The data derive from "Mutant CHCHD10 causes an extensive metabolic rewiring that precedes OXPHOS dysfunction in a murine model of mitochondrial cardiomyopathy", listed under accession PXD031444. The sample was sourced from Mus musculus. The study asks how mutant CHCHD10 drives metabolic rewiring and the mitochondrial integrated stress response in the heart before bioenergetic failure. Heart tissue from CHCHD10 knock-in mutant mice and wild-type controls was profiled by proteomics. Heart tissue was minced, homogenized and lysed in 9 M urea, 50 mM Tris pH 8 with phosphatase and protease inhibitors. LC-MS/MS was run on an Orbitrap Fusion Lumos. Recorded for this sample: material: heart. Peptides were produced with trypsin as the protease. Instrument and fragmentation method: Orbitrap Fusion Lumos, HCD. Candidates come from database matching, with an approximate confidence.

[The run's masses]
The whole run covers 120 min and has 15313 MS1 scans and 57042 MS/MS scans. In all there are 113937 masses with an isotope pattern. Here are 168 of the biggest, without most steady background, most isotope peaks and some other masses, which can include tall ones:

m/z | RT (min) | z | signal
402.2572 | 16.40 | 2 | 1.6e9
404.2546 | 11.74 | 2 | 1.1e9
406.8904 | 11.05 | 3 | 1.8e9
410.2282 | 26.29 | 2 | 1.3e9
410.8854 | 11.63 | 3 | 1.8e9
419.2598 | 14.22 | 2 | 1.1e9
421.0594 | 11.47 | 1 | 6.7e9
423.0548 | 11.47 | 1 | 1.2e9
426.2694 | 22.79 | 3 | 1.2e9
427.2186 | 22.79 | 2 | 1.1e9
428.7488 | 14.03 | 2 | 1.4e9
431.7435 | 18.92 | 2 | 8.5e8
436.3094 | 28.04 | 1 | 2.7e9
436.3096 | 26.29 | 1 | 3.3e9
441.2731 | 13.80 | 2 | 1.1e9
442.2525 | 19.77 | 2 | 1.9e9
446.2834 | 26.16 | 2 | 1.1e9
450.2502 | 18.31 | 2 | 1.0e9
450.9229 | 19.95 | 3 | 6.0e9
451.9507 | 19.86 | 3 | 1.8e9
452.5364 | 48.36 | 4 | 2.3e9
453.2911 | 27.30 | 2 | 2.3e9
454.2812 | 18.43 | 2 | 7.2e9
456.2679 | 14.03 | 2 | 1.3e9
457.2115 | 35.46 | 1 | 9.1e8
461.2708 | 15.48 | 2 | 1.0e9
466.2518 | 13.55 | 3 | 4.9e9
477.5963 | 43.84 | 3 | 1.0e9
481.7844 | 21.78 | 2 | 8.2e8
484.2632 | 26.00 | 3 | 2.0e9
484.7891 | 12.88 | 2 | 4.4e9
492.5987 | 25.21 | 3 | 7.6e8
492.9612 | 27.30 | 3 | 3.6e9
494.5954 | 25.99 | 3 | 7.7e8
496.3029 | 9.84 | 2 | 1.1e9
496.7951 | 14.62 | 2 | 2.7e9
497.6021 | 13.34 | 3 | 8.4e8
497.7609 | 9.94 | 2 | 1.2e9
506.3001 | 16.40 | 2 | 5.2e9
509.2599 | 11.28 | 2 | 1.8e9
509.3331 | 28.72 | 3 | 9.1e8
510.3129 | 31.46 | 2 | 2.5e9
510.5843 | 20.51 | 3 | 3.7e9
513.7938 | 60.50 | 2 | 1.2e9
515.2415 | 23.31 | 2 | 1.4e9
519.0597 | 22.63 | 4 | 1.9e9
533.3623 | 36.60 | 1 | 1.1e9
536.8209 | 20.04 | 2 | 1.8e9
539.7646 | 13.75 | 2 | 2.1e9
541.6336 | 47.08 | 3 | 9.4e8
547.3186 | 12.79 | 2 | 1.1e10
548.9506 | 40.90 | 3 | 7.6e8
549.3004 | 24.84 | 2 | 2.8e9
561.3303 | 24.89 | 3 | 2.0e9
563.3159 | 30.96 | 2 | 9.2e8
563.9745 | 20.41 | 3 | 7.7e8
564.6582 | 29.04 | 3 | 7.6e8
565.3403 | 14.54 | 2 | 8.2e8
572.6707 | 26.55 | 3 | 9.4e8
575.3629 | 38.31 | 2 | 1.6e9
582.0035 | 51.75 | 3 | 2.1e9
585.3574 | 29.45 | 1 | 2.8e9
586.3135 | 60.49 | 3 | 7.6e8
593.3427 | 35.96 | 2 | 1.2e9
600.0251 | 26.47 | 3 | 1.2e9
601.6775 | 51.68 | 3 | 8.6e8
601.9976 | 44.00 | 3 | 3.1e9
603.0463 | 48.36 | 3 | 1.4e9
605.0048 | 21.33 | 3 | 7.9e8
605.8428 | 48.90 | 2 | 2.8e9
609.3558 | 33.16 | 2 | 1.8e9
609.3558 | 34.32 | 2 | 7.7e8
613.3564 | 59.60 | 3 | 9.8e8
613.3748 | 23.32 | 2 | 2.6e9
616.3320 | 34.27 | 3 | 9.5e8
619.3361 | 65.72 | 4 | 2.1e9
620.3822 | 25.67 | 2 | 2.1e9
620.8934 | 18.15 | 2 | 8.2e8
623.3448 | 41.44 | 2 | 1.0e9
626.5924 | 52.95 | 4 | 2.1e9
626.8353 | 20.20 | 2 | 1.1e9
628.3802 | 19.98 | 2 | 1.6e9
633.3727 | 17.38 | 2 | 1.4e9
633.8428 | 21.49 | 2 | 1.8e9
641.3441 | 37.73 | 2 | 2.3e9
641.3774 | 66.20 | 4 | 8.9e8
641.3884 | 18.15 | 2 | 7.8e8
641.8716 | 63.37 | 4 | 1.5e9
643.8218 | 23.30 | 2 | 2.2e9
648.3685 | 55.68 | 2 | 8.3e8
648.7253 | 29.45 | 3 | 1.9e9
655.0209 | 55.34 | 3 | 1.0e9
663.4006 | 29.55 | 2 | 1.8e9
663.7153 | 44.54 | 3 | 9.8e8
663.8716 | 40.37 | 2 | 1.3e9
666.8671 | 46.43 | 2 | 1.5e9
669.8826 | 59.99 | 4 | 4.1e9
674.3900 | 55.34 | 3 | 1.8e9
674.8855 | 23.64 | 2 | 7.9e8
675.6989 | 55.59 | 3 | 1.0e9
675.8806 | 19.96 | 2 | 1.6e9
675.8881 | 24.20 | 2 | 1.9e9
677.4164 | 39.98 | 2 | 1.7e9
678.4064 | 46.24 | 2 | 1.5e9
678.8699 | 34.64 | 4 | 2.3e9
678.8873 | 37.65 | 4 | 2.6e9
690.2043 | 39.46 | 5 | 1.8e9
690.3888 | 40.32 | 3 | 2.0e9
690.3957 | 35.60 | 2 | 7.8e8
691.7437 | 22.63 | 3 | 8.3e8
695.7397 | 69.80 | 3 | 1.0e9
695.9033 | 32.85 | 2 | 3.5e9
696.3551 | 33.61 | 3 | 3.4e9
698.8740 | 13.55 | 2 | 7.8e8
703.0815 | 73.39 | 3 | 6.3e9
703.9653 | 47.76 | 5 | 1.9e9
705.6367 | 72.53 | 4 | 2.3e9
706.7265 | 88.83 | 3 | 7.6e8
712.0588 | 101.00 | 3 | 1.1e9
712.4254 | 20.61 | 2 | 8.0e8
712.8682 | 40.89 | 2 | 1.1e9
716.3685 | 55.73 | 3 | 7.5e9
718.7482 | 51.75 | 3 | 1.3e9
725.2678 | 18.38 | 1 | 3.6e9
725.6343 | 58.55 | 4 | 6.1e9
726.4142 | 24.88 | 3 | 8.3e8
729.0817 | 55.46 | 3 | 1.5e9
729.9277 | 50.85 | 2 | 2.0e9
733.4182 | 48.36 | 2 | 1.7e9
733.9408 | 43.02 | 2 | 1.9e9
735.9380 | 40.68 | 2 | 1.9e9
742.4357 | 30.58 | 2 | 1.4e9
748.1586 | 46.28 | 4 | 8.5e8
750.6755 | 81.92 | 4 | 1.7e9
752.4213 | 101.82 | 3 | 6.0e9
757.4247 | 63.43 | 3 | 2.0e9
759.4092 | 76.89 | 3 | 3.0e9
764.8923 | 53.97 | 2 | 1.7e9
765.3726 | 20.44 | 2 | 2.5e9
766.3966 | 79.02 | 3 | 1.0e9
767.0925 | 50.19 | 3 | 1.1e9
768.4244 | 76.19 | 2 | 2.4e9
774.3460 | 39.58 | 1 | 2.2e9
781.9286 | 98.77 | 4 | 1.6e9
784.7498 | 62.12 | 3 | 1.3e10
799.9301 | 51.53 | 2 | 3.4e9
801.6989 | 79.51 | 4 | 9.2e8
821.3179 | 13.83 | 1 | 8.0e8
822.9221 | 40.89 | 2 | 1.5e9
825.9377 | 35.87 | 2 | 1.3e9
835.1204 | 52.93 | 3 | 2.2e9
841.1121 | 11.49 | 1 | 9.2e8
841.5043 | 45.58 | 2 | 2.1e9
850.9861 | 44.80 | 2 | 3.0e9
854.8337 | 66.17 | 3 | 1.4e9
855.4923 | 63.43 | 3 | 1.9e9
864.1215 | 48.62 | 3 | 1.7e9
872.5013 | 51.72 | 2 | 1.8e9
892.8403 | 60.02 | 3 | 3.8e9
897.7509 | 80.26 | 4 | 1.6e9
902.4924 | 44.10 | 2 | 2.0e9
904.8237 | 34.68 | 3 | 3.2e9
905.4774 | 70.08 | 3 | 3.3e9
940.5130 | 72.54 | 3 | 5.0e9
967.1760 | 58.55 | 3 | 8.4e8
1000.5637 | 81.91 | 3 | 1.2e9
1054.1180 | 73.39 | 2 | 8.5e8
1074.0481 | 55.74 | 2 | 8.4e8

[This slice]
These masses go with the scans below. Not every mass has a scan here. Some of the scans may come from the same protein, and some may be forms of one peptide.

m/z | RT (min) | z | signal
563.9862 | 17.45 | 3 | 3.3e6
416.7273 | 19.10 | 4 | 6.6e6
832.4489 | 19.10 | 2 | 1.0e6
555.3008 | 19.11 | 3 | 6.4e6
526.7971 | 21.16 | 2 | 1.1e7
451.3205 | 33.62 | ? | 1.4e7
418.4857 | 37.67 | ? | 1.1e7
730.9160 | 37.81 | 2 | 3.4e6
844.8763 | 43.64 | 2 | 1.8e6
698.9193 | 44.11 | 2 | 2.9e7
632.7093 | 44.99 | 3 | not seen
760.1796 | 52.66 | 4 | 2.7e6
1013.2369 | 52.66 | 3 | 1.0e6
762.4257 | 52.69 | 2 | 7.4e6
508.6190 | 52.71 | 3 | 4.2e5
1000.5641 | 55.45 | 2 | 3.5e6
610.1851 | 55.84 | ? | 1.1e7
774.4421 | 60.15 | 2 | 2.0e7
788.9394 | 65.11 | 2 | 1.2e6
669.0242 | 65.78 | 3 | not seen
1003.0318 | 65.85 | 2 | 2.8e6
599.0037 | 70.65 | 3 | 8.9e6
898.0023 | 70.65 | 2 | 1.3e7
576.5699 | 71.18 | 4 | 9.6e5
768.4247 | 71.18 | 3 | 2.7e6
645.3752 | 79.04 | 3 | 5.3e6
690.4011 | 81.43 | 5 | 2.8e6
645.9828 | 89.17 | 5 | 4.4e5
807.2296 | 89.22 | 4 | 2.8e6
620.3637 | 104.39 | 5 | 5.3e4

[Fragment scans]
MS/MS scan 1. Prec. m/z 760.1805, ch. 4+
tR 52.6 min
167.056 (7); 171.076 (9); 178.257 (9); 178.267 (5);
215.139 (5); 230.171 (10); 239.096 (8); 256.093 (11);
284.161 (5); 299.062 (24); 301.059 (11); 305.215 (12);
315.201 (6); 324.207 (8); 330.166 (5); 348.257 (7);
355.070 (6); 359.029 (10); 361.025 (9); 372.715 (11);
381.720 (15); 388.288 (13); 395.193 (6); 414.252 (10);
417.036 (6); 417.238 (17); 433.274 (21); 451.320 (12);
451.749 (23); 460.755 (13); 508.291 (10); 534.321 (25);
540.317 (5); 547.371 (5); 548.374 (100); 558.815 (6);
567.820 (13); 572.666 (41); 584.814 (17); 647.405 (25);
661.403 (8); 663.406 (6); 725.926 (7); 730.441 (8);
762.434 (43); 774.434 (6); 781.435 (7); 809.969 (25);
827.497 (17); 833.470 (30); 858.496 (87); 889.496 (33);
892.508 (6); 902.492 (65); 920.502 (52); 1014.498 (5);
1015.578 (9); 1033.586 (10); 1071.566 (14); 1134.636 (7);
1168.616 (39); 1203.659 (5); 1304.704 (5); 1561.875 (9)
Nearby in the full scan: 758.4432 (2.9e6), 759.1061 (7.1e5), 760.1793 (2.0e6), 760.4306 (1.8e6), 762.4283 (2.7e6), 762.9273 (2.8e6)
Peptide call: (+304.21)-QTLDASLTSTPPAEK(+304.21)PEDPK(+304.21)
Certainty: 99%
Source protein: Mitochondrial potassium channel ATP-binding subunit (Abcb8, Q9CXJ4)
Fragment ions: y2 at 548.374; y10^2+ at 858.496; b6-18 at 902.492; b6 at 920.502; b4 at 762.434; y10^3+ at 572.666; y5 at 889.496; b5 at 833.470; y9^2+ at 809.969; b3 at 647.405; b2 at 534.321; b1 at 433.274; internal PPAEK(+304.21) at 827.497; cleaved tag at 305.215; y1 at 451.320; b7 at 1033.586; b7-18 at 1015.578; internal PAEK(+304.21) at 730.441; y6^2+ at 661.403; b8 at 1134.636; y7^2+ at 725.926; y3 at 663.406; y4-18 at 774.434; a6 at 892.508; internal PPAE at 395.193; y9^3+ at 540.317; internal TLD at 330.166; b9-18 at 1203.659; internal TL at 215.139; b10-18 at 1304.704

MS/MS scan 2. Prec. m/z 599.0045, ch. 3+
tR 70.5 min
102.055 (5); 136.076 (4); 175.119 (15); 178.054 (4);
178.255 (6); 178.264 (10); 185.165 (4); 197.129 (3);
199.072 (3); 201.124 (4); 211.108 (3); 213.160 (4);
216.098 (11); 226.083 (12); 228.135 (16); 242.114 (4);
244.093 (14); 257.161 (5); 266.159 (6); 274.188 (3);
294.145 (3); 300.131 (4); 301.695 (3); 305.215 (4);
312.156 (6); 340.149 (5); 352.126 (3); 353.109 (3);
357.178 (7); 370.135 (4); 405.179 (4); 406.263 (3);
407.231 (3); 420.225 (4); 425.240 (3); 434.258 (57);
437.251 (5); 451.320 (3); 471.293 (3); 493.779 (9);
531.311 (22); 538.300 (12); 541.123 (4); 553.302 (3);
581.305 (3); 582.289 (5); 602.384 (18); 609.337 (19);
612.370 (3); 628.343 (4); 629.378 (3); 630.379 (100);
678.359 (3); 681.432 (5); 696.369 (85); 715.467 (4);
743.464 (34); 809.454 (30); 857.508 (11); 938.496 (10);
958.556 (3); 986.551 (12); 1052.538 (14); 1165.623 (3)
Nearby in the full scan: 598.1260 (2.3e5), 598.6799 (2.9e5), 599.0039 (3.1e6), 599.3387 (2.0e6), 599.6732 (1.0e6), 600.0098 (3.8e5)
Peptide call: (+304.21)-EPVLNEISATYVR
Certainty: 99%
Source protein: Nicotinamide/nicotinic acid mononucleotide adenylyltransferase 3 (Nmnat3, Q99JR6)
Fragment ions: b3 at 630.379; y6 at 696.369; b1 at 434.258; b4 at 743.464; y7 at 809.454; b2 at 531.311; y5 at 609.337; a3 at 602.384; internal LN at 228.135; y1 at 175.119; y9 at 1052.538; internal NE at 244.093; b6 at 986.551; y4 at 538.300; internal NE-18 at 226.083; internal NE-28 at 216.098; b5 at 857.508; y8 at 938.496; internal LNE at 357.178; y2-17 at 257.161; y3 at 437.251; immonium E at 102.055; internal IS at 201.124; internal VL at 213.160; cleaved tag at 305.215; immonium Y at 136.076; y3-17 at 420.225; a4 at 715.467; internal VL-28 at 185.165; y6-18 at 678.359; internal PV at 197.129; b3-18 at 612.370; y2 at 274.188; a1 at 406.263; y10 at 1165.623; internal PVLNE at 553.302; a6 at 958.556

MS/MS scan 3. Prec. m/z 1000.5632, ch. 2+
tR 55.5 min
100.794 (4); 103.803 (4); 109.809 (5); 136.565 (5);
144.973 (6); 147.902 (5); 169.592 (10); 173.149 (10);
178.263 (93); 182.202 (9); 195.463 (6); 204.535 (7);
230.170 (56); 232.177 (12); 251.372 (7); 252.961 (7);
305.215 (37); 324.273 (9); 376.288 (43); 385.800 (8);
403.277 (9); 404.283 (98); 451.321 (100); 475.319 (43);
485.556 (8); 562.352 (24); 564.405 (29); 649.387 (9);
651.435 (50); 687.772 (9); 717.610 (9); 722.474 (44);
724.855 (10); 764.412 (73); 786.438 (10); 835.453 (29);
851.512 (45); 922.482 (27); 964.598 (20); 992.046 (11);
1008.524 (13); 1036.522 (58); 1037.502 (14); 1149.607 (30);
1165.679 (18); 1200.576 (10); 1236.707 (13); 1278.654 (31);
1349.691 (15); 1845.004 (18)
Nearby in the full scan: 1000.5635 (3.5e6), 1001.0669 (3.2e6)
Peptide call: (+304.21)-VASSDASNIEASIK(+304.21)
Certainty: 99%
Source protein: Acyl-Coenzyme A dehydrogenase family, member 12 (Acad12, D3Z7X0)
Fragment ions: y1 at 451.321; b1 at 404.283; b5 at 764.412; b8 at 1036.522; y3 at 651.435; y5 at 851.512; y4 at 722.474; a1 at 376.288; b2 at 475.319; cleaved tag at 305.215; b10 at 1278.654; b9 at 1149.607; y2 at 564.405; b6 at 835.453; b7 at 922.482; b3 at 562.352; y6 at 964.598; y8 at 1165.679; b11 at 1349.691; y9 at 1236.707; a8 at 1008.524; prec-17^2+ at 992.046; b4 at 649.387

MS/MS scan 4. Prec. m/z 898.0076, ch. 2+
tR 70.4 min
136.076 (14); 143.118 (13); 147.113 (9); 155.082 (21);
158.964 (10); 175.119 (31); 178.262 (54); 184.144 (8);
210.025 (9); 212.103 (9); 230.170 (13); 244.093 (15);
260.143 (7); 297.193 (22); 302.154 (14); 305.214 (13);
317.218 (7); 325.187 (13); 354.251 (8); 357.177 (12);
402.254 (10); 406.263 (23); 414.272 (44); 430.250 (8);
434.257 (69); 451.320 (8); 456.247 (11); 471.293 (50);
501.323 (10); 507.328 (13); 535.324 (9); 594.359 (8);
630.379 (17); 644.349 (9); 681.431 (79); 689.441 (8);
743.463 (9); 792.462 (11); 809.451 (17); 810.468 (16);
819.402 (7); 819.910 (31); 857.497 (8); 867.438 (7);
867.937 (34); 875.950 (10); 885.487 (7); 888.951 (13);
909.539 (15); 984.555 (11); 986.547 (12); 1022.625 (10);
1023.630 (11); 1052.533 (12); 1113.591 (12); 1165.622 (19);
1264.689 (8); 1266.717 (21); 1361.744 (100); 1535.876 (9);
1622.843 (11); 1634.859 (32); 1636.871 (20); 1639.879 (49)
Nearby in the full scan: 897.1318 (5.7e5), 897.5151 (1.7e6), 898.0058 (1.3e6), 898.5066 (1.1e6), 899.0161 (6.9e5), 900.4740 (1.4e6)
Same neutral mass as scan 2, at another charge and at about the same time. The peaks in common include scan 2's b1, b3, b4, b6, y1, y7, y9 and y10.
Peptide call: (+304.21)-EPVLNEISATYVR
Certainty: 90%
Source protein: Nicotinamide/nicotinic acid mononucleotide adenylyltransferase 3 (Nmnat3, Q99JR6)
Fragment ions: y12 at 1361.744; b1 at 434.257; y1 at 175.119; a1 at 406.263; y10 at 1165.622; b3 at 630.379; y7 at 809.451; immonium Y at 136.076; cleaved tag at 305.214; y9 at 1052.533; internal LNE at 357.177; b6 at 986.547; internal VLNE at 456.247; b4 at 743.463; y11 at 1264.689

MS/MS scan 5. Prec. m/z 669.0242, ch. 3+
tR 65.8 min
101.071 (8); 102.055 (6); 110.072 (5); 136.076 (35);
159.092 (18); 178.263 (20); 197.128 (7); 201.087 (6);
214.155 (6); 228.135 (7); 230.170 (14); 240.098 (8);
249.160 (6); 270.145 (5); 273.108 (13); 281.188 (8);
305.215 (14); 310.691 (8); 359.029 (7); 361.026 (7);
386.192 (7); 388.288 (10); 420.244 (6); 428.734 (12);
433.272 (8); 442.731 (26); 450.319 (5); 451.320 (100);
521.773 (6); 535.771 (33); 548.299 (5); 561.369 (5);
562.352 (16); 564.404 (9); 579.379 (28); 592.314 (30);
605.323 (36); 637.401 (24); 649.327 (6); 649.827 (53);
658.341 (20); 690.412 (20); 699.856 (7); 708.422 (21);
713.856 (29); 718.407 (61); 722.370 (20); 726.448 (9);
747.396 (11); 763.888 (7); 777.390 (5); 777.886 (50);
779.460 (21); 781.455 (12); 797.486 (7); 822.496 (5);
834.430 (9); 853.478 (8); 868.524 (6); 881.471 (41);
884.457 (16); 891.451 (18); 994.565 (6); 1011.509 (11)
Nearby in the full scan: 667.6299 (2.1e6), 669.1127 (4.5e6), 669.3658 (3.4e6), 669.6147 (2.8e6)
Peptide call: (+304.21)-DQGLYIN(+0.98)DGSWK(+304.21)
Certainty: 90%
Source protein: Nicotinamide/nicotinic acid mononucleotide adenylyltransferase 3 (Nmnat3, Q99JR6)
Fragment ions: y1 at 451.320; b4 at 718.407; b5 at 881.471; b3 at 605.323; immonium Y at 136.076; y2 at 637.401; a4 at 690.412; immonium W at 159.092; cleaved tag at 305.215; y4 at 781.455; y6 at 1011.509; immonium Q at 101.071; y2-17^2+ at 310.691; a5 at 853.478; b1 at 420.244; b2 at 548.299

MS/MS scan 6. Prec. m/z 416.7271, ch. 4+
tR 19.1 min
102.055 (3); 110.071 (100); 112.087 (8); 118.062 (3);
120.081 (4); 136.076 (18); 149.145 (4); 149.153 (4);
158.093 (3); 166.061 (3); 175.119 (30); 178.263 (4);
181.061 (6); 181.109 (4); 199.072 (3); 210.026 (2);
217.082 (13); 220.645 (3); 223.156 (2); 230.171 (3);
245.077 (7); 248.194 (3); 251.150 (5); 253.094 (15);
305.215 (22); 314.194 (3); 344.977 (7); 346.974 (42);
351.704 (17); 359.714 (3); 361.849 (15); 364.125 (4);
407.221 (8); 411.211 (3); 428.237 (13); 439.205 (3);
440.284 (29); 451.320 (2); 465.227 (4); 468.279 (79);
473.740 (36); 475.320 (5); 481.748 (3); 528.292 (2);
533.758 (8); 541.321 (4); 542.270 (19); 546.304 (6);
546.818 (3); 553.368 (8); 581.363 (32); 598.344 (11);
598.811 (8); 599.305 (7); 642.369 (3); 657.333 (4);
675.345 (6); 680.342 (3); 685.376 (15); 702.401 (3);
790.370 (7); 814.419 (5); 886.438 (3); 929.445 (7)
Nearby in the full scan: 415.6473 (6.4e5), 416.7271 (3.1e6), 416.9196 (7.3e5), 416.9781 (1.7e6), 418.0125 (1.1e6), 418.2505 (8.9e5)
Peptide call: (+304.21)-YLHDESGLNRR
Certainty: 99%
Source protein: Septin-2 (Septin2, P42208)
Fragment ions: immonium H at 110.071; b1 at 468.279; y8^2+ at 473.740; b2 at 581.363; y1 at 175.119; a1 at 440.284; cleaved tag at 305.215; y9^2+ at 542.270; immonium Y at 136.076; y6^2+ at 351.704; y9^3+ at 361.849; y6-17 at 685.376; internal HD at 253.094; y3-17 at 428.237; internal ES at 217.082; y5-17 at 598.344; y7-18^2+ at 407.221; a2 at 553.368; y10^2+ at 598.811; y9-17^2+ at 533.758; immonium R-17 at 112.087; y8-17 at 929.445; internal DE at 245.077; y7-17 at 814.419; internal LH at 251.150; y4-17 at 541.321; y8-17^2+ at 465.227; b3^2+ at 359.714; internal ES-18 at 199.072; y1-17 at 158.093; y6 at 702.401; b5^2+ at 481.748; y2-17 at 314.194; immonium E at 102.055; internal LH-28 at 223.156

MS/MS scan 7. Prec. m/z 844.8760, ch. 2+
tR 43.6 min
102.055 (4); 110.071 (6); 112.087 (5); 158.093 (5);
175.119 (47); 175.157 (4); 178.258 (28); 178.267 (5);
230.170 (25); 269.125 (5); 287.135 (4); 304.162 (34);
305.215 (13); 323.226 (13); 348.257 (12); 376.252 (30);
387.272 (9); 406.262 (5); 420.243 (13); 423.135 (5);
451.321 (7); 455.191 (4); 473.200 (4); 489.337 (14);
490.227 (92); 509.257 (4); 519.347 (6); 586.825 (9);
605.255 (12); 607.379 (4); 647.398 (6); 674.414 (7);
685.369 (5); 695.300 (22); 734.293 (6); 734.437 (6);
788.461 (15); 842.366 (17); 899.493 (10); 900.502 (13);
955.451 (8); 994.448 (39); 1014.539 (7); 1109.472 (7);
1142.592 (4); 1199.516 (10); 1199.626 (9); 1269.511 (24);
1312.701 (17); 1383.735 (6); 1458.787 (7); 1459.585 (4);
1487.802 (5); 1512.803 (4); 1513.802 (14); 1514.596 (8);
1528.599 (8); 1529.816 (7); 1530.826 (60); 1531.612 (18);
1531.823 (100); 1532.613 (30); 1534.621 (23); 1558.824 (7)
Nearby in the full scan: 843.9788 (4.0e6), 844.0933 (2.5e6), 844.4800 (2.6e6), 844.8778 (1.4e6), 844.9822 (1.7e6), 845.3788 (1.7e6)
Peptide call: (+304.21)-DC(+57.02)DFLEDGEER
Certainty: 99%
Source protein: Neutrophilic granule protein (Ngp, O08692)
Fragment ions: y4 at 490.227; y1 at 175.119; y8 at 994.448; y2 at 304.162; y10 at 1269.511; b3 at 695.300; b4 at 842.366; cleaved tag at 305.215; b1 at 420.243; y5 at 605.255; b7 at 1199.516; b5 at 955.451; y9 at 1109.472; y6 at 734.293; immonium R-17 at 112.087; y1-17 at 158.093; internal C(+57.02)DF at 423.135; y2-17 at 287.135; immonium E at 102.055; y4-17 at 473.200

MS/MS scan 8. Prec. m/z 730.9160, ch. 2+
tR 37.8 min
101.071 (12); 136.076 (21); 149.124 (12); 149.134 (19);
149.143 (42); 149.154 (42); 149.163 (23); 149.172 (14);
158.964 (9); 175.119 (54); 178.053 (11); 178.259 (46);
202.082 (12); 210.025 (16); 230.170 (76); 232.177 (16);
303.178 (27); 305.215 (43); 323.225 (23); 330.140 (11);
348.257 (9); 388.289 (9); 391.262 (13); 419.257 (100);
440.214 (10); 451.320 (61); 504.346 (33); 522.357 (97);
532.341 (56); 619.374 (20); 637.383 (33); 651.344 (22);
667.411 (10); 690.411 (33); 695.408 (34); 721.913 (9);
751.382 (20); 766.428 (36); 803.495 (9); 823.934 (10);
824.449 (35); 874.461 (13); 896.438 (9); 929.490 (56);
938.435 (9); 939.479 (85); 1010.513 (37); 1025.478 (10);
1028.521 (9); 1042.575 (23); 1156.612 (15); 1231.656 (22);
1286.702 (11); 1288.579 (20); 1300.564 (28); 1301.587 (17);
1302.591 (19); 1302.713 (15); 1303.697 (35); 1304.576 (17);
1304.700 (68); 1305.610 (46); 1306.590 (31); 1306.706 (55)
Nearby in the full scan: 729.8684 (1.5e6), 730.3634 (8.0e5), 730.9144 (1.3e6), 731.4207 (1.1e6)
Peptide call: (+304.21)-NIYEDAK(+304.21)
Certainty: 99%
Source protein: Neutrophilic granule protein (Ngp, O08692)
Fragment ions: b1 at 419.257; y2 at 522.357; b5 at 939.479; y1 at 451.320; b2 at 532.341; y5 at 929.490; cleaved tag at 305.215; b6 at 1010.513; y4 at 766.428; b4 at 824.449; b3 at 695.408; y3 at 637.383; a2 at 504.346; y6 at 1042.575; immonium Y at 136.076; y3-18 at 619.374; a1 at 391.262; a3 at 667.411; prec-18^2+ at 721.913

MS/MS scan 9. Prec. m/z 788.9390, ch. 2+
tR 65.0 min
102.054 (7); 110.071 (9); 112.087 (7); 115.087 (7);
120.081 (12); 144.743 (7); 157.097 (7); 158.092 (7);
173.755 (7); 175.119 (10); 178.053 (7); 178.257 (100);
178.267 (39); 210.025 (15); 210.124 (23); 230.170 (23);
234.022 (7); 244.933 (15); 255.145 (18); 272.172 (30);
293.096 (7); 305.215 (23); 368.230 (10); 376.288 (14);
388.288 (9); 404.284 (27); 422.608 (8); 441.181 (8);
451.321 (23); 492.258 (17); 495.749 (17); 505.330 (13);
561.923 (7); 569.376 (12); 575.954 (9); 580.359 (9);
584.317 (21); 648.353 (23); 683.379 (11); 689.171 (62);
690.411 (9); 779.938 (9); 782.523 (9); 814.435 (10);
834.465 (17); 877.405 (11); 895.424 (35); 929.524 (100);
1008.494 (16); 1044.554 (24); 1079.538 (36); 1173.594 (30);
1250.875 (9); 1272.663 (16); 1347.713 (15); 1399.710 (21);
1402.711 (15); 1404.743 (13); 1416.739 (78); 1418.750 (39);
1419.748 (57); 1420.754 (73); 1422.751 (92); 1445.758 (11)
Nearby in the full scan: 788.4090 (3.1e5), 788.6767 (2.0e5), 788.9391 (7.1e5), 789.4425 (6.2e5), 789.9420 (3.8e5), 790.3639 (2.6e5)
Peptide call: (+304.21)-VEDC(+57.02)SIALLPR
Certainty: 99%
Source protein: Receptor-type tyrosine-protein phosphatase mu (Ptprm, P28828)
Fragment ions: y8 at 929.524; b7 at 1079.538; b5 at 895.424; y2 at 272.172; y10 at 1173.594; b1 at 404.284; y9 at 1044.554; b3 at 648.353; cleaved tag at 305.215; y2-17 at 255.145; b6 at 1008.494; a1 at 376.288; a2 at 505.330; y5 at 569.376; b5-18 at 877.405; y3-17 at 368.230; y1 at 175.119; prec-18^2+ at 779.938; y1-17 at 158.092; immonium E at 102.054; immonium R-17 at 112.087

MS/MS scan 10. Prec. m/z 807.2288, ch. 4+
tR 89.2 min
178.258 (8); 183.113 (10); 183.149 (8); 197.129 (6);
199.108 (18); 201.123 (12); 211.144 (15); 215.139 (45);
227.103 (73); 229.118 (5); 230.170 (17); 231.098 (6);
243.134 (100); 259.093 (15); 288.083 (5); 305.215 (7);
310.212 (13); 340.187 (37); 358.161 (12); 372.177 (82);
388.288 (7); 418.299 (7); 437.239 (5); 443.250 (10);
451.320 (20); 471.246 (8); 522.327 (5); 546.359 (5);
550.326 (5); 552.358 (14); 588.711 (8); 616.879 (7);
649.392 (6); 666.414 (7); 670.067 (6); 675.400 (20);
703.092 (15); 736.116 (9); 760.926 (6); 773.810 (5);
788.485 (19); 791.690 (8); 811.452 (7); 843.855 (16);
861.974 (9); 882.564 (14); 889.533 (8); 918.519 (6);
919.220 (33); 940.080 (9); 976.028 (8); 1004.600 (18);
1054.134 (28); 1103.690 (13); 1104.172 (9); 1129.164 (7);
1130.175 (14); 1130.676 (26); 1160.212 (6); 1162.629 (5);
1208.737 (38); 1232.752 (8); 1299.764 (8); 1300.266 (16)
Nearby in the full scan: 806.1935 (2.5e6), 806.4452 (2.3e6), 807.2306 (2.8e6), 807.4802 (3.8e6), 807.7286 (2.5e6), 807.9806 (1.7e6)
Peptide call: IEEVPELPLVVEDK(+304.21)VEGYK(+304.21)K(+304.21)
Certainty: 99%
Source protein: Large ribosomal subunit protein uL4 (Rpl4, Q9D8E6)
Fragment ions: b2 at 243.134; b3 at 372.177; internal PE at 227.103; a2 at 215.139; y13^2+ at 1208.737; internal PEL at 340.187; y16^3+ at 919.220; y10^2+ at 1054.134; y1 at 451.320; y9^2+ at 1004.600; internal PE-28 at 199.108; y14^3+ at 843.855; y10^3+ at 703.092; internal LP at 211.144; internal EE at 259.093; y7^2+ at 882.564; y4^2+ at 552.358; internal PLV at 310.212; internal EEV at 358.161; internal EV-28 at 201.123; a4 at 443.250; y11^3+ at 736.116; y8^2+ at 940.080; y7^3+ at 588.711; internal LP-28 at 183.149; b4 at 471.246; y5 at 1232.752; cleaved tag at 305.215; y6^2+ at 666.414; y5^2+ at 616.879; internal VP at 197.129; y9^3+ at 670.067; internal PELPLV at 649.392; y12^2+ at 1160.212; internal EE-28 at 231.098; y12^3+ at 773.810; internal PELPL at 550.326; internal PELP at 437.239; internal EV at 229.118

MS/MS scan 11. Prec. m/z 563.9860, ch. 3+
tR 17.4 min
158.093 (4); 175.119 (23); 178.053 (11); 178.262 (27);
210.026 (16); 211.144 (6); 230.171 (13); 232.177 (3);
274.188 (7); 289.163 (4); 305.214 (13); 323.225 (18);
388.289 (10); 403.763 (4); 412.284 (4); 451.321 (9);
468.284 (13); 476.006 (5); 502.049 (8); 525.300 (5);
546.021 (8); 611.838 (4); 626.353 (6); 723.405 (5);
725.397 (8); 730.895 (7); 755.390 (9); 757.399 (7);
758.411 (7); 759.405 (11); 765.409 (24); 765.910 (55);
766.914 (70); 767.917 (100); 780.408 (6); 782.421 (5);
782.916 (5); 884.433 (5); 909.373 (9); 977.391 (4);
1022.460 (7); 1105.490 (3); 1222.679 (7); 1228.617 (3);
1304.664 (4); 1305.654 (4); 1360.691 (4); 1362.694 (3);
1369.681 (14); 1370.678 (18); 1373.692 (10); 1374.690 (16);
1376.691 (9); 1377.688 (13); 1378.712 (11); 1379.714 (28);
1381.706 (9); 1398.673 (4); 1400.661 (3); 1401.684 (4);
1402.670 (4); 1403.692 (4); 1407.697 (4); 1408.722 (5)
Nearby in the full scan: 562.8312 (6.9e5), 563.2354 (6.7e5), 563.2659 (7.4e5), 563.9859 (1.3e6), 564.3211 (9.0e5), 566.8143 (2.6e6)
Peptide call: (+304.21)-YGTEEQK(+304.21)AR
Certainty: 90%
Source protein: Acyl-Coenzyme A dehydrogenase family, member 12 (Acad12, D3Z7X0)
Fragment ions: y1 at 175.119; cleaved tag at 305.214; b1 at 468.284; b4 at 755.390; b8^2+ at 758.411; y8 at 1222.679; b3 at 626.353; b5 at 884.433; b2 at 525.300; y8^2+ at 611.838; y1-17 at 158.093; y4^2+ at 403.763

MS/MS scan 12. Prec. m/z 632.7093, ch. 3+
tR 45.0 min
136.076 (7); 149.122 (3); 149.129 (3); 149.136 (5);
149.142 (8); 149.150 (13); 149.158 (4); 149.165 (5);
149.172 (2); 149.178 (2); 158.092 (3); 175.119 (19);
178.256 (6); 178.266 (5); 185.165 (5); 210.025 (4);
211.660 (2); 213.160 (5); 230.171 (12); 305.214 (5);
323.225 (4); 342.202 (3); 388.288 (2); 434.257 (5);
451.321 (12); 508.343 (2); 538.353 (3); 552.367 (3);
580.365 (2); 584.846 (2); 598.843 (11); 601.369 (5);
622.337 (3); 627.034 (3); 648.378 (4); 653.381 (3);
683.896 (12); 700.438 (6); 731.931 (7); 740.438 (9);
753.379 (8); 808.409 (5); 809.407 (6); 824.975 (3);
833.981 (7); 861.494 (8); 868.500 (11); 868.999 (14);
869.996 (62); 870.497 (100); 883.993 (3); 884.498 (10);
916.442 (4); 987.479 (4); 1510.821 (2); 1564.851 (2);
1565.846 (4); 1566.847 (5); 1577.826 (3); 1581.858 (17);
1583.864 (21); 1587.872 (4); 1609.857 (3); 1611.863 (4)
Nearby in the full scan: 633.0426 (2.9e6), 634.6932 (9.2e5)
Peptide call: (+304.21)-ESK(+304.21)NEVALLER
Certainty: 99%
Source protein: Cation-dependent mannose-6-phosphate receptor (M6pr, P24668)
Fragment ions: y1 at 175.119; b7^2+ at 683.896; b5^2+ at 598.843; b8^2+ at 740.438; b10^2+ at 861.494; y10^2+ at 731.931; y6 at 700.438; cleaved tag at 305.214; y5 at 601.369; b1 at 434.257; b6^2+ at 648.378; prec-17^3+ at 627.034; y1-17 at 158.092
Apparently also in the isolation window: (+304.21)-DTTMYAVSADSK(+304.21), charge 3, m/z 633.00; its peaks: y1 at 451.321; y2 at 538.353; b3 at 622.337; y3 at 653.381; b4 at 753.379; b5 at 916.442; b6 at 987.479

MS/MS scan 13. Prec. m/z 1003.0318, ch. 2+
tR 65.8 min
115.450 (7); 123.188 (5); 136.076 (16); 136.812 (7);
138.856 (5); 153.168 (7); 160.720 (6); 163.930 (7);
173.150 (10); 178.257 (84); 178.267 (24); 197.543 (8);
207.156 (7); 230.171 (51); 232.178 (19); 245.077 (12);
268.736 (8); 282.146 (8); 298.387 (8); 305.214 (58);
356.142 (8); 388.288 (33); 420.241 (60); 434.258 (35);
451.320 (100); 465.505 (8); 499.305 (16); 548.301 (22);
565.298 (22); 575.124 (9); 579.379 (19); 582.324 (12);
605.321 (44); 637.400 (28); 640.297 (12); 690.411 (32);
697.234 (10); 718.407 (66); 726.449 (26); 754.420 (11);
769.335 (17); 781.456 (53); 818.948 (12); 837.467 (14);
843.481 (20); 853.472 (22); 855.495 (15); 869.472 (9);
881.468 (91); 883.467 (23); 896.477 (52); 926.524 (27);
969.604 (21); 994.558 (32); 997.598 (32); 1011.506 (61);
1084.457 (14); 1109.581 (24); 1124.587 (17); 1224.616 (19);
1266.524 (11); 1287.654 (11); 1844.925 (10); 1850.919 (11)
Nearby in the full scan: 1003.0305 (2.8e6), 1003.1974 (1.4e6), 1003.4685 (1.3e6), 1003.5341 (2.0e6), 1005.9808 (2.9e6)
Same neutral mass as scan 5, in a different charge state and at about the same time. The peaks in common include scan 5's b2, b3, b4, b5, y1, y2, y4 and y6.
Peptide call: (+304.21)-DQGLYIN(+0.98)DGSWK(+304.21)
Certainty: 99%
Source protein: Nicotinamide/nicotinic acid mononucleotide adenylyltransferase 3 (Nmnat3, Q99JR6)
Fragment ions: y1 at 451.320; b5 at 881.468; b4 at 718.407; y6 at 1011.506; b1 at 420.241; cleaved tag at 305.214; y4 at 781.456; y5 at 896.477; b3 at 605.321; a4 at 690.411; b6 at 994.558; y2 at 637.400; b7 at 1109.581; b2 at 548.301; a5 at 853.472; b8 at 1224.616; y7 at 1124.587; immonium Y at 136.076; y8 at 1287.654

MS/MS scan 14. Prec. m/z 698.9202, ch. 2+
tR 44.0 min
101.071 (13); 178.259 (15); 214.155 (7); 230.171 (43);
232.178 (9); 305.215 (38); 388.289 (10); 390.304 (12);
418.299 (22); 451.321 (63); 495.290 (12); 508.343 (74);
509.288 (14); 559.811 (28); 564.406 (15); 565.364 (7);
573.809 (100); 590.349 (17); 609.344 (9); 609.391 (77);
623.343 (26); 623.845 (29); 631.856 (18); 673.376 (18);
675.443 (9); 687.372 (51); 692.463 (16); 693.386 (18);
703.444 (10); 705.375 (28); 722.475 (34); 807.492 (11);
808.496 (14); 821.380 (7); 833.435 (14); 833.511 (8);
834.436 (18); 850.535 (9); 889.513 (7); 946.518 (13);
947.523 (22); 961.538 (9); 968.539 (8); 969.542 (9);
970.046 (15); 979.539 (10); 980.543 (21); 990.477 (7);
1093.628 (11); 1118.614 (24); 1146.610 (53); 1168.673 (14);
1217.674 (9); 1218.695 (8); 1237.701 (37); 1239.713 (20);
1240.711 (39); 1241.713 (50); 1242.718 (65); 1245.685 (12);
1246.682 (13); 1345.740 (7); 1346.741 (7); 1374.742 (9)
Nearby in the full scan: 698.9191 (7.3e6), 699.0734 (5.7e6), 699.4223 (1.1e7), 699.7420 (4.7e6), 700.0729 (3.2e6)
Peptide call: (+304.21)-LGDDQLK(+304.21)
Certainty: 95%
Source protein: Acyl-Coenzyme A dehydrogenase family, member 12 (Acad12, D3Z7X0)
Fragment ions: y1 at 451.321; b4-18 at 687.372; cleaved tag at 305.215; b4 at 705.375; b1 at 418.299; b3 at 590.349; y3 at 692.463; y2 at 564.406; b5 at 833.435; b6 at 946.518; immonium Q at 101.071; a1 at 390.304; y4 at 807.492; y6 at 979.539; y6-18 at 961.538; y3-17 at 675.443
Apparently also in the isolation window: (+304.21)-RLEGEGAEVQLTGK(+304.21), charge 3, m/z 699.07; its peaks: y2 at 508.343; y3 at 609.391; b3 at 703.444; y4 at 722.475; y5 at 850.535; b5 at 889.513; b8 at 1146.610; b9 at 1245.685

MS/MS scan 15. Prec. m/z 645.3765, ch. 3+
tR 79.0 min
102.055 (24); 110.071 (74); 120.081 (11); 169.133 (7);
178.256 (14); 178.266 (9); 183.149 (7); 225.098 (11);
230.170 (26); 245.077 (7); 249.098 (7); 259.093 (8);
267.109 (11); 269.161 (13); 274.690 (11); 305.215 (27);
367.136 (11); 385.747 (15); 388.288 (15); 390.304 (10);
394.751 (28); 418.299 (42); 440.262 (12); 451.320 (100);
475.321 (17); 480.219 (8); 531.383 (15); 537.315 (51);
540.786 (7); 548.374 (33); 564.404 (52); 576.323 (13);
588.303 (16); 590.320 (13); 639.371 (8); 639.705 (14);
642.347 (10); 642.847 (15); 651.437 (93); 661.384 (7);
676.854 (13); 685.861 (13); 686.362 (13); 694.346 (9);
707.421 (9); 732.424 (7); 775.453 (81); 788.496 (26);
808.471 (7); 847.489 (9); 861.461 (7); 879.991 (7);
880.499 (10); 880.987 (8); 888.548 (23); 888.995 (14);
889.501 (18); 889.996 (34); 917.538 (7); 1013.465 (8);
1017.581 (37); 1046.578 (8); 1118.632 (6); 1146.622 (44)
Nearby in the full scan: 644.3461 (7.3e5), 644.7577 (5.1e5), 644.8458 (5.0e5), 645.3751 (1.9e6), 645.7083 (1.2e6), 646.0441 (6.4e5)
Peptide call: (+304.21)-ILDEIEEHSIK(+304.21)
Certainty: 99%
Source protein: Septin-2 (Septin2, P42208)
Fragment ions: y1 at 451.320; y3 at 651.437; b4 at 775.453; immonium H at 110.071; y2 at 564.404; b7 at 1146.622; b1 at 418.299; b6 at 1017.581; y4^2+ at 394.751; cleaved tag at 305.215; y4 at 788.496; immonium E at 102.055; y4-18^2+ at 385.747; b2 at 531.383; b8^2+ isotope at 642.847; prec-17^3+ at 639.705; b9-18^2+ at 676.854; b9^2+ isotope at 686.362; b9^2+ at 685.861; internal EH at 267.109; internal HS at 225.098; b8^2+ at 642.347; a1 at 390.304; prec-18^3+ at 639.371; y6 at 1046.578; internal EE at 259.093; internal DE at 245.077; y5 at 917.538; internal EH-18 at 249.098; a7 at 1118.632

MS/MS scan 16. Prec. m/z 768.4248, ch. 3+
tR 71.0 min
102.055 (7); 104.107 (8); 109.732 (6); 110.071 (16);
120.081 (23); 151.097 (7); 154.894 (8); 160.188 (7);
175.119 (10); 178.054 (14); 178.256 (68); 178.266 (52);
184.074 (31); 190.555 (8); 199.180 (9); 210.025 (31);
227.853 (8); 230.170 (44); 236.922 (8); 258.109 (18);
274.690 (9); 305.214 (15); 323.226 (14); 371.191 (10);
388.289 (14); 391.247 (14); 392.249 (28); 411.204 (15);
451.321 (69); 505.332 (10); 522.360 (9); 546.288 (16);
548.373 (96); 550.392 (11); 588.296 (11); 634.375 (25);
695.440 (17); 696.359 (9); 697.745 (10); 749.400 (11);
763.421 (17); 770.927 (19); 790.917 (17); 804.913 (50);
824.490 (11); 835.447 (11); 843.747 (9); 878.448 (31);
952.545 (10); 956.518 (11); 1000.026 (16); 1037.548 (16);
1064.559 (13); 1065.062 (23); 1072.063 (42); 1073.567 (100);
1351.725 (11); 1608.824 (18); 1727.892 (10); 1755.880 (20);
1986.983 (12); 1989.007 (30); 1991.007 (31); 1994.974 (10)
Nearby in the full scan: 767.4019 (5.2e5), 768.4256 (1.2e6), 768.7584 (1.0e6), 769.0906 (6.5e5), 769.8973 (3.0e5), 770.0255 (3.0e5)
Peptide call: (+304.21)-SLEEGRDFIQEFPK(+304.21)
Certainty: 99%
Source protein: Cytosolic Fe-S cluster assembly factor NUBP2 (Nubp2, Q9R061)
Fragment ions: b7-18 at 1073.567; y2 at 548.373; y1 at 451.321; b11^2+ at 804.913; b12^2+ at 878.448; b1 at 392.249; b3 at 634.375; immonium F at 120.081; b12 at 1755.880; y10^2+ at 770.927; b11 at 1608.824; internal QE at 258.109; y3 at 695.440; b4 at 763.421; b7^2+ at 546.288; cleaved tag at 305.214; b9 at 1351.725; y4 at 824.490; y13^2+ at 956.518; y11^2+ at 835.447; b2 at 505.332; internal IQE at 371.191; y5 at 952.545; a12 at 1727.892; y2^2+ at 274.690; immonium E at 102.055

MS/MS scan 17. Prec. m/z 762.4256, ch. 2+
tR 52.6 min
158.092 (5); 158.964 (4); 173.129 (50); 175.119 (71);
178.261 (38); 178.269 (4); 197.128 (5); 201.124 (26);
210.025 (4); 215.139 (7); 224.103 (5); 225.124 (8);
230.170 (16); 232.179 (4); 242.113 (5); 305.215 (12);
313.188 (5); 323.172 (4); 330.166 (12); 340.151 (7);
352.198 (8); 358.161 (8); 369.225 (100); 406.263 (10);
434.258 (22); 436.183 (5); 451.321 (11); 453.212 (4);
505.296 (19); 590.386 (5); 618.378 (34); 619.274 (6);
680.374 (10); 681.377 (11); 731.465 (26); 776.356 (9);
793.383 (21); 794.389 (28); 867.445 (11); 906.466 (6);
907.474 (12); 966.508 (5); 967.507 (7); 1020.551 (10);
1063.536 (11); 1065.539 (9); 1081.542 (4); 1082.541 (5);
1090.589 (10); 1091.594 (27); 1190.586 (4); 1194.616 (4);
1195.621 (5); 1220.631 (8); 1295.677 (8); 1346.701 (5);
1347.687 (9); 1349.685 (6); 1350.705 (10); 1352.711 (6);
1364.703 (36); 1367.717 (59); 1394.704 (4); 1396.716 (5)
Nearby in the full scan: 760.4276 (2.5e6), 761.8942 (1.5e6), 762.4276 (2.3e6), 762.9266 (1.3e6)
Peptide call: (+304.21)-EAIIPGSVYDR
Certainty: 99%
Source protein: Regulator of nonsense transcripts 1 (Upf1, Q9EPU0)
Fragment ions: y1 at 175.119; b3 at 618.378; b4 at 731.465; b1 at 434.258; y7 at 793.383; b2 at 505.296; cleaved tag at 305.215; a1 at 406.263; y10 at 1090.589; y7-17 at 776.356; y6-17^2+ at 340.151; y8 at 906.466; internal PGSVYD at 619.274; a3 at 590.386; y3-17 at 436.183; internal PGS-18 at 224.103; y1-17 at 158.092; internal PGS at 242.113; y3 at 453.212

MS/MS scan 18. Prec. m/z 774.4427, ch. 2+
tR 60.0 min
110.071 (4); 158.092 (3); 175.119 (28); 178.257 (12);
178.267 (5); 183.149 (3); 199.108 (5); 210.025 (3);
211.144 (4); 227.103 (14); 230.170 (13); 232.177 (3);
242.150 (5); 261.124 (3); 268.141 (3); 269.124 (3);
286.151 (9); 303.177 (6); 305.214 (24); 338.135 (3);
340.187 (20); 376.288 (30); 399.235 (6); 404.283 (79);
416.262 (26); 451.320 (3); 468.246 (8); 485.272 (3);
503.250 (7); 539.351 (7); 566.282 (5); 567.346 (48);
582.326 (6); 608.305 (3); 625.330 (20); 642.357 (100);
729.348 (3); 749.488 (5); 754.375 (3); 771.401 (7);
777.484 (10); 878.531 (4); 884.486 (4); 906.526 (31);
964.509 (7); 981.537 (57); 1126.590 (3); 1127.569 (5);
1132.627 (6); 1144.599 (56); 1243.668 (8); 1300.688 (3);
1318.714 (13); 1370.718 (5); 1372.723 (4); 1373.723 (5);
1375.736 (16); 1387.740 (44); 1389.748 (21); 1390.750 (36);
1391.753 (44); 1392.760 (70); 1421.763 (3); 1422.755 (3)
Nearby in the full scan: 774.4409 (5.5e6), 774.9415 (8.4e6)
Peptide call: (+304.21)-VYPLEPELQR
Certainty: 99%
Source protein: Acyl-Coenzyme A dehydrogenase family, member 12 (Acad12, D3Z7X0)
Fragment ions: y5 at 642.357; b1 at 404.283; y8 at 981.537; y9 at 1144.599; b2 at 567.346; b5 at 906.526; a1 at 376.288; y1 at 175.119; y3 at 416.262; cleaved tag at 305.214; y5-17 at 625.330; internal PLE at 340.187; internal EP at 227.103; b4 at 777.484; y2-17 at 286.151; internal PELQ at 468.246; y6 at 771.401; a2 at 539.351; internal YPLE at 503.250; y8-17 at 964.509; b7 at 1132.627; y2 at 303.177; y3-17 at 399.235; internal EP-28 at 199.108; a4 at 749.488; internal PLEPE at 566.282; internal LQ at 242.150; y9-17 at 1127.569; a5 at 878.531; internal PL at 211.144; y7 at 884.486; internal PL-28 at 183.149; y1-17 at 158.092; internal YP at 261.124; y9-18 at 1126.590; y6-17 at 754.375

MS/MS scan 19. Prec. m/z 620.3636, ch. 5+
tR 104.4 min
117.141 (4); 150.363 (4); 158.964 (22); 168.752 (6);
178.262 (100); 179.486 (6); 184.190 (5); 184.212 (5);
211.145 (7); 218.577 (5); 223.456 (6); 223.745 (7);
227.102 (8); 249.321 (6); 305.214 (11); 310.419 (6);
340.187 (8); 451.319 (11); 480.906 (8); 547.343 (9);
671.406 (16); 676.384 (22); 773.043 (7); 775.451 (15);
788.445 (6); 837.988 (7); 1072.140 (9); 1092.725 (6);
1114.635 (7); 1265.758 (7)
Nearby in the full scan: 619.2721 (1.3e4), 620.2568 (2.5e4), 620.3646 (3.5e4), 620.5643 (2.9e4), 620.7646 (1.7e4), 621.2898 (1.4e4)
Peptide call: (+304.21)-IEEVPELPLVVEDK(+304.21)VEGYK(+304.21)
Certainty: 90%
Source protein: Large ribosomal subunit protein uL4 (Rpl4, Q9D8E6)
Fragment ions: b3 at 676.384; y3 at 671.406; b4 at 775.451; y1 at 451.319; cleaved tag at 305.214; b2 at 547.343; internal PEL at 340.187; y9^2+ at 837.988; b7 at 1114.635; y8^2+ at 788.445

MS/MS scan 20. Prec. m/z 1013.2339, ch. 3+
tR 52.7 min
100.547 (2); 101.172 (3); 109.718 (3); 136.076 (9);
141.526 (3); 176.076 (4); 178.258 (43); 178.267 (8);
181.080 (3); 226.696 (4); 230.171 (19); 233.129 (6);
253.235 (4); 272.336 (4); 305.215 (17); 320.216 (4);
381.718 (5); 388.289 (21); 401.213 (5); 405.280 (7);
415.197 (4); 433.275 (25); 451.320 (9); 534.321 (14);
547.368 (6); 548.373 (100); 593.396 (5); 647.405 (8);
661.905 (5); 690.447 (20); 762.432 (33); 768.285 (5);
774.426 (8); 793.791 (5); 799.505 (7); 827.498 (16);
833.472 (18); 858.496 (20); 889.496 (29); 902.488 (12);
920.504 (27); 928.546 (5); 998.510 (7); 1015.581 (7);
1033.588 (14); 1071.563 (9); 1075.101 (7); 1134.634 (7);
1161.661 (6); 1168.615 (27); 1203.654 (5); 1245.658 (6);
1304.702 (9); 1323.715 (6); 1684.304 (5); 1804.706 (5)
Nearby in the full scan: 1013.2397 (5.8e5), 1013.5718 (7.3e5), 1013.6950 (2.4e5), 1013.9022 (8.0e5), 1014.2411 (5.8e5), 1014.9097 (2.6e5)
The same neutral mass as scan 1, in a different charge state and at about the same time. Recurring here: that scan's b5, b6, b7, b8, y1, y2, y5 and y10^2+.
Peptide call: (+304.21)-QTLDASLTSTPPAEK(+304.21)PEDPK(+304.21)
Certainty: 99%
Source protein: Mitochondrial potassium channel ATP-binding subunit (Abcb8, Q9CXJ4)
Fragment ions: y2 at 548.373; b4 at 762.432; y5 at 889.496; b6 at 920.504; b1 at 433.275; y10^2+ at 858.496; b5 at 833.472; cleaved tag at 305.215; internal PPAEK(+304.21) at 827.498; b7 at 1033.588; b2 at 534.321; b6-18 at 902.488; y1 at 451.320; b10-18 at 1304.702; y4-18 at 774.426; b3 at 647.405; b8 at 1134.634; b7-18 at 1015.581; b15^2+ at 1075.101; a1 at 405.280; b18^2+ at 1245.658; b9-18 at 1203.654

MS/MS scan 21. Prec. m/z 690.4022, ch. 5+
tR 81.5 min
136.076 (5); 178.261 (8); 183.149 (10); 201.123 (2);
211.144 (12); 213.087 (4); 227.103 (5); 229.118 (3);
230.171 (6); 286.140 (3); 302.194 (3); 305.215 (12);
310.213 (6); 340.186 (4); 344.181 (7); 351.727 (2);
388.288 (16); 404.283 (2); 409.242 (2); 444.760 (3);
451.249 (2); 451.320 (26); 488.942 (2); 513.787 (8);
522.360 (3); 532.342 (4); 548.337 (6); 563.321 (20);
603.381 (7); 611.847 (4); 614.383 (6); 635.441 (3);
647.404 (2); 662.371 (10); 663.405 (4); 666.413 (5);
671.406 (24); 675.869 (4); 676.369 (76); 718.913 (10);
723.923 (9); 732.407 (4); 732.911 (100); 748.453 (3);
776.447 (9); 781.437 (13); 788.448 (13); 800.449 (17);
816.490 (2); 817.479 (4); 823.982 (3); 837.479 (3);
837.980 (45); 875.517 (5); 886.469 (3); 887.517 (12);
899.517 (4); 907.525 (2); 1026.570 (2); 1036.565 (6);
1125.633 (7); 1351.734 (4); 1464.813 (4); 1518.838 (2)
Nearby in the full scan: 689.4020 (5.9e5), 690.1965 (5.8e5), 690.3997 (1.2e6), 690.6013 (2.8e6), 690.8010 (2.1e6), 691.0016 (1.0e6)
Against scan 19, this peptide measures about 350.19 Da heavier. Shared peaks include scan 19's y1, y3 and y8^2+. Moved by the same mass: that scan's b3 to 1026.570 (b6 here), b4 to 1125.633 (b7 here), b7 to 1464.813 (b10 here).
Peptide call: (+304.21)-GHRIEEVPELPLVVEDK(+304.21)VEGYK(+304.21)
Certainty: 99%
Source protein: Large ribosomal subunit protein uL4 (Rpl4, Q9D8E6)
Fragment ions: b10^2+ at 732.911; b9^2+ at 676.369; b12^2+ at 837.980; y1 at 451.320; y3 at 671.406; b7^2+ at 563.321; y4 at 800.449; y8^2+ at 788.448; b11^2+ at 781.437; internal LP at 211.144; cleaved tag at 305.215; b13^2+ at 887.517; internal LP-28 at 183.149; internal VEDK(+304.21) at 776.447; y7^2+ at 723.923; b6^2+ at 513.787; b7 at 1125.633; y2 at 614.383; internal PLV at 310.213; internal DK(+304.21) at 548.337; immonium Y at 136.076; internal PE at 227.103; y6^2+ at 666.413; b8^2+ at 611.847; b9 at 1351.734; internal PEL at 340.186; b10 at 1464.813; y5 at 899.517; internal EV at 229.118; internal VEG at 286.140; internal EV-28 at 201.123; internal DK(+304.21)V at 647.404; b6 at 1026.570; b10^3+ at 488.942; b9^3+ at 451.249

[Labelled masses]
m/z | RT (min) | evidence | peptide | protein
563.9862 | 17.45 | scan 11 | (+304.21)-YGTEEQK(+304.21)AR | Acad12
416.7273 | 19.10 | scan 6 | (+304.21)-YLHDESGLNRR | Septin2
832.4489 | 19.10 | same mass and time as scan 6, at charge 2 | (+304.21)-YLHDESGLNRR | Septin2
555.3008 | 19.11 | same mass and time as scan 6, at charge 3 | (+304.21)-YLHDESGLNRR | Septin2
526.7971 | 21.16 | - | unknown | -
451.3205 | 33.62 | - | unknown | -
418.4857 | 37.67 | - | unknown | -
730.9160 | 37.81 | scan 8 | (+304.21)-NIYEDAK(+304.21) | Ngp
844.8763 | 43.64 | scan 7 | (+304.21)-DC(+57.02)DFLEDGEER | Ngp
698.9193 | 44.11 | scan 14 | (+304.21)-LGDDQLK(+304.21) | Acad12
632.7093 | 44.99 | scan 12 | (+304.21)-ESK(+304.21)NEVALLER | M6pr
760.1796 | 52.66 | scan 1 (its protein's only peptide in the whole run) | (+304.21)-QTLDASLTSTPPAEK(+304.21)PEDPK(+304.21) | Abcb8 (rests on one peptide)
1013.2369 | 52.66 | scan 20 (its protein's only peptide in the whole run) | (+304.21)-QTLDASLTSTPPAEK(+304.21)PEDPK(+304.21) | Abcb8 (rests on one peptide)
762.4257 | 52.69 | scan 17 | (+304.21)-EAIIPGSVYDR | Upf1
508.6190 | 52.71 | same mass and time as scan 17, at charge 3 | (+304.21)-EAIIPGSVYDR | Upf1
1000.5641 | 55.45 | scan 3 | (+304.21)-VASSDASNIEASIK(+304.21) | Acad12
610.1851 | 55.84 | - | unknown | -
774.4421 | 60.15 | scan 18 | (+304.21)-VYPLEPELQR | Acad12
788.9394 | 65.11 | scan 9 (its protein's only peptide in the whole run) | (+304.21)-VEDC(+57.02)SIALLPR | Ptprm (rests on one peptide)
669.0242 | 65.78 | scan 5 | (+304.21)-DQGLYIN(+0.98)DGSWK(+304.21) | Nmnat3
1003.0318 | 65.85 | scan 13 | (+304.21)-DQGLYIN(+0.98)DGSWK(+304.21) | Nmnat3
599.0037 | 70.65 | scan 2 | (+304.21)-EPVLNEISATYVR | Nmnat3
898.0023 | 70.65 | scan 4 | (+304.21)-EPVLNEISATYVR | Nmnat3
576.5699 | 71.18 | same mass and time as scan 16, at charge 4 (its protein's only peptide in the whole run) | (+304.21)-SLEEGRDFIQEFPK(+304.21) | Nubp2 (rests on one peptide)
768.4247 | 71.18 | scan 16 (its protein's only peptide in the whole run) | (+304.21)-SLEEGRDFIQEFPK(+304.21) | Nubp2 (rests on one peptide)
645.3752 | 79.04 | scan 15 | (+304.21)-ILDEIEEHSIK(+304.21) | Septin2
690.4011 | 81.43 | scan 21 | (+304.21)-GHRIEEVPELPLVVEDK(+304.21)VEGYK(+304.21) | Rpl4
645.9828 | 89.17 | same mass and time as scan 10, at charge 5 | IEEVPELPLVVEDK(+304.21)VEGYK(+304.21)K(+304.21) | Rpl4
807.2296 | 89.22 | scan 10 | IEEVPELPLVVEDK(+304.21)VEGYK(+304.21)K(+304.21) | Rpl4
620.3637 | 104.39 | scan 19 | (+304.21)-IEEVPELPLVVEDK(+304.21)VEGYK(+304.21) | Rpl4

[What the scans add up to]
- Scans 2, 4, 5 and 13: 2 peptides of Nicotinamide/nicotinic acid mononucleotide adenylyltransferase 3 (Nmnat3, Q99JR6). These scans cover residues 193-205 and 228-239 of its 245 residues.
- Scans 3, 11, 14 and 18: 4 peptides of Acyl-Coenzyme A dehydrogenase family, member 12 (Acad12, D3Z7X0). These scans cover residues 169-178, 261-269, 290-303 and 529-535 of its 555 residues.
- Scans 6 and 15: 2 peptides of Septin-2 (Septin2, P42208). These scans cover residues 129-139 and 199-209 of its 361 residues.
- Scans 7 and 8: 2 peptides of Neutrophilic granule protein (Ngp, O08692). These scans cover residues 86-96 and 150-156 of its 167 residues.
- Scans 10, 19 and 21: 3 peptides of Large ribosomal subunit protein uL4 (Rpl4, Q9D8E6). These scans cover residues 141-163 of its 419 residues.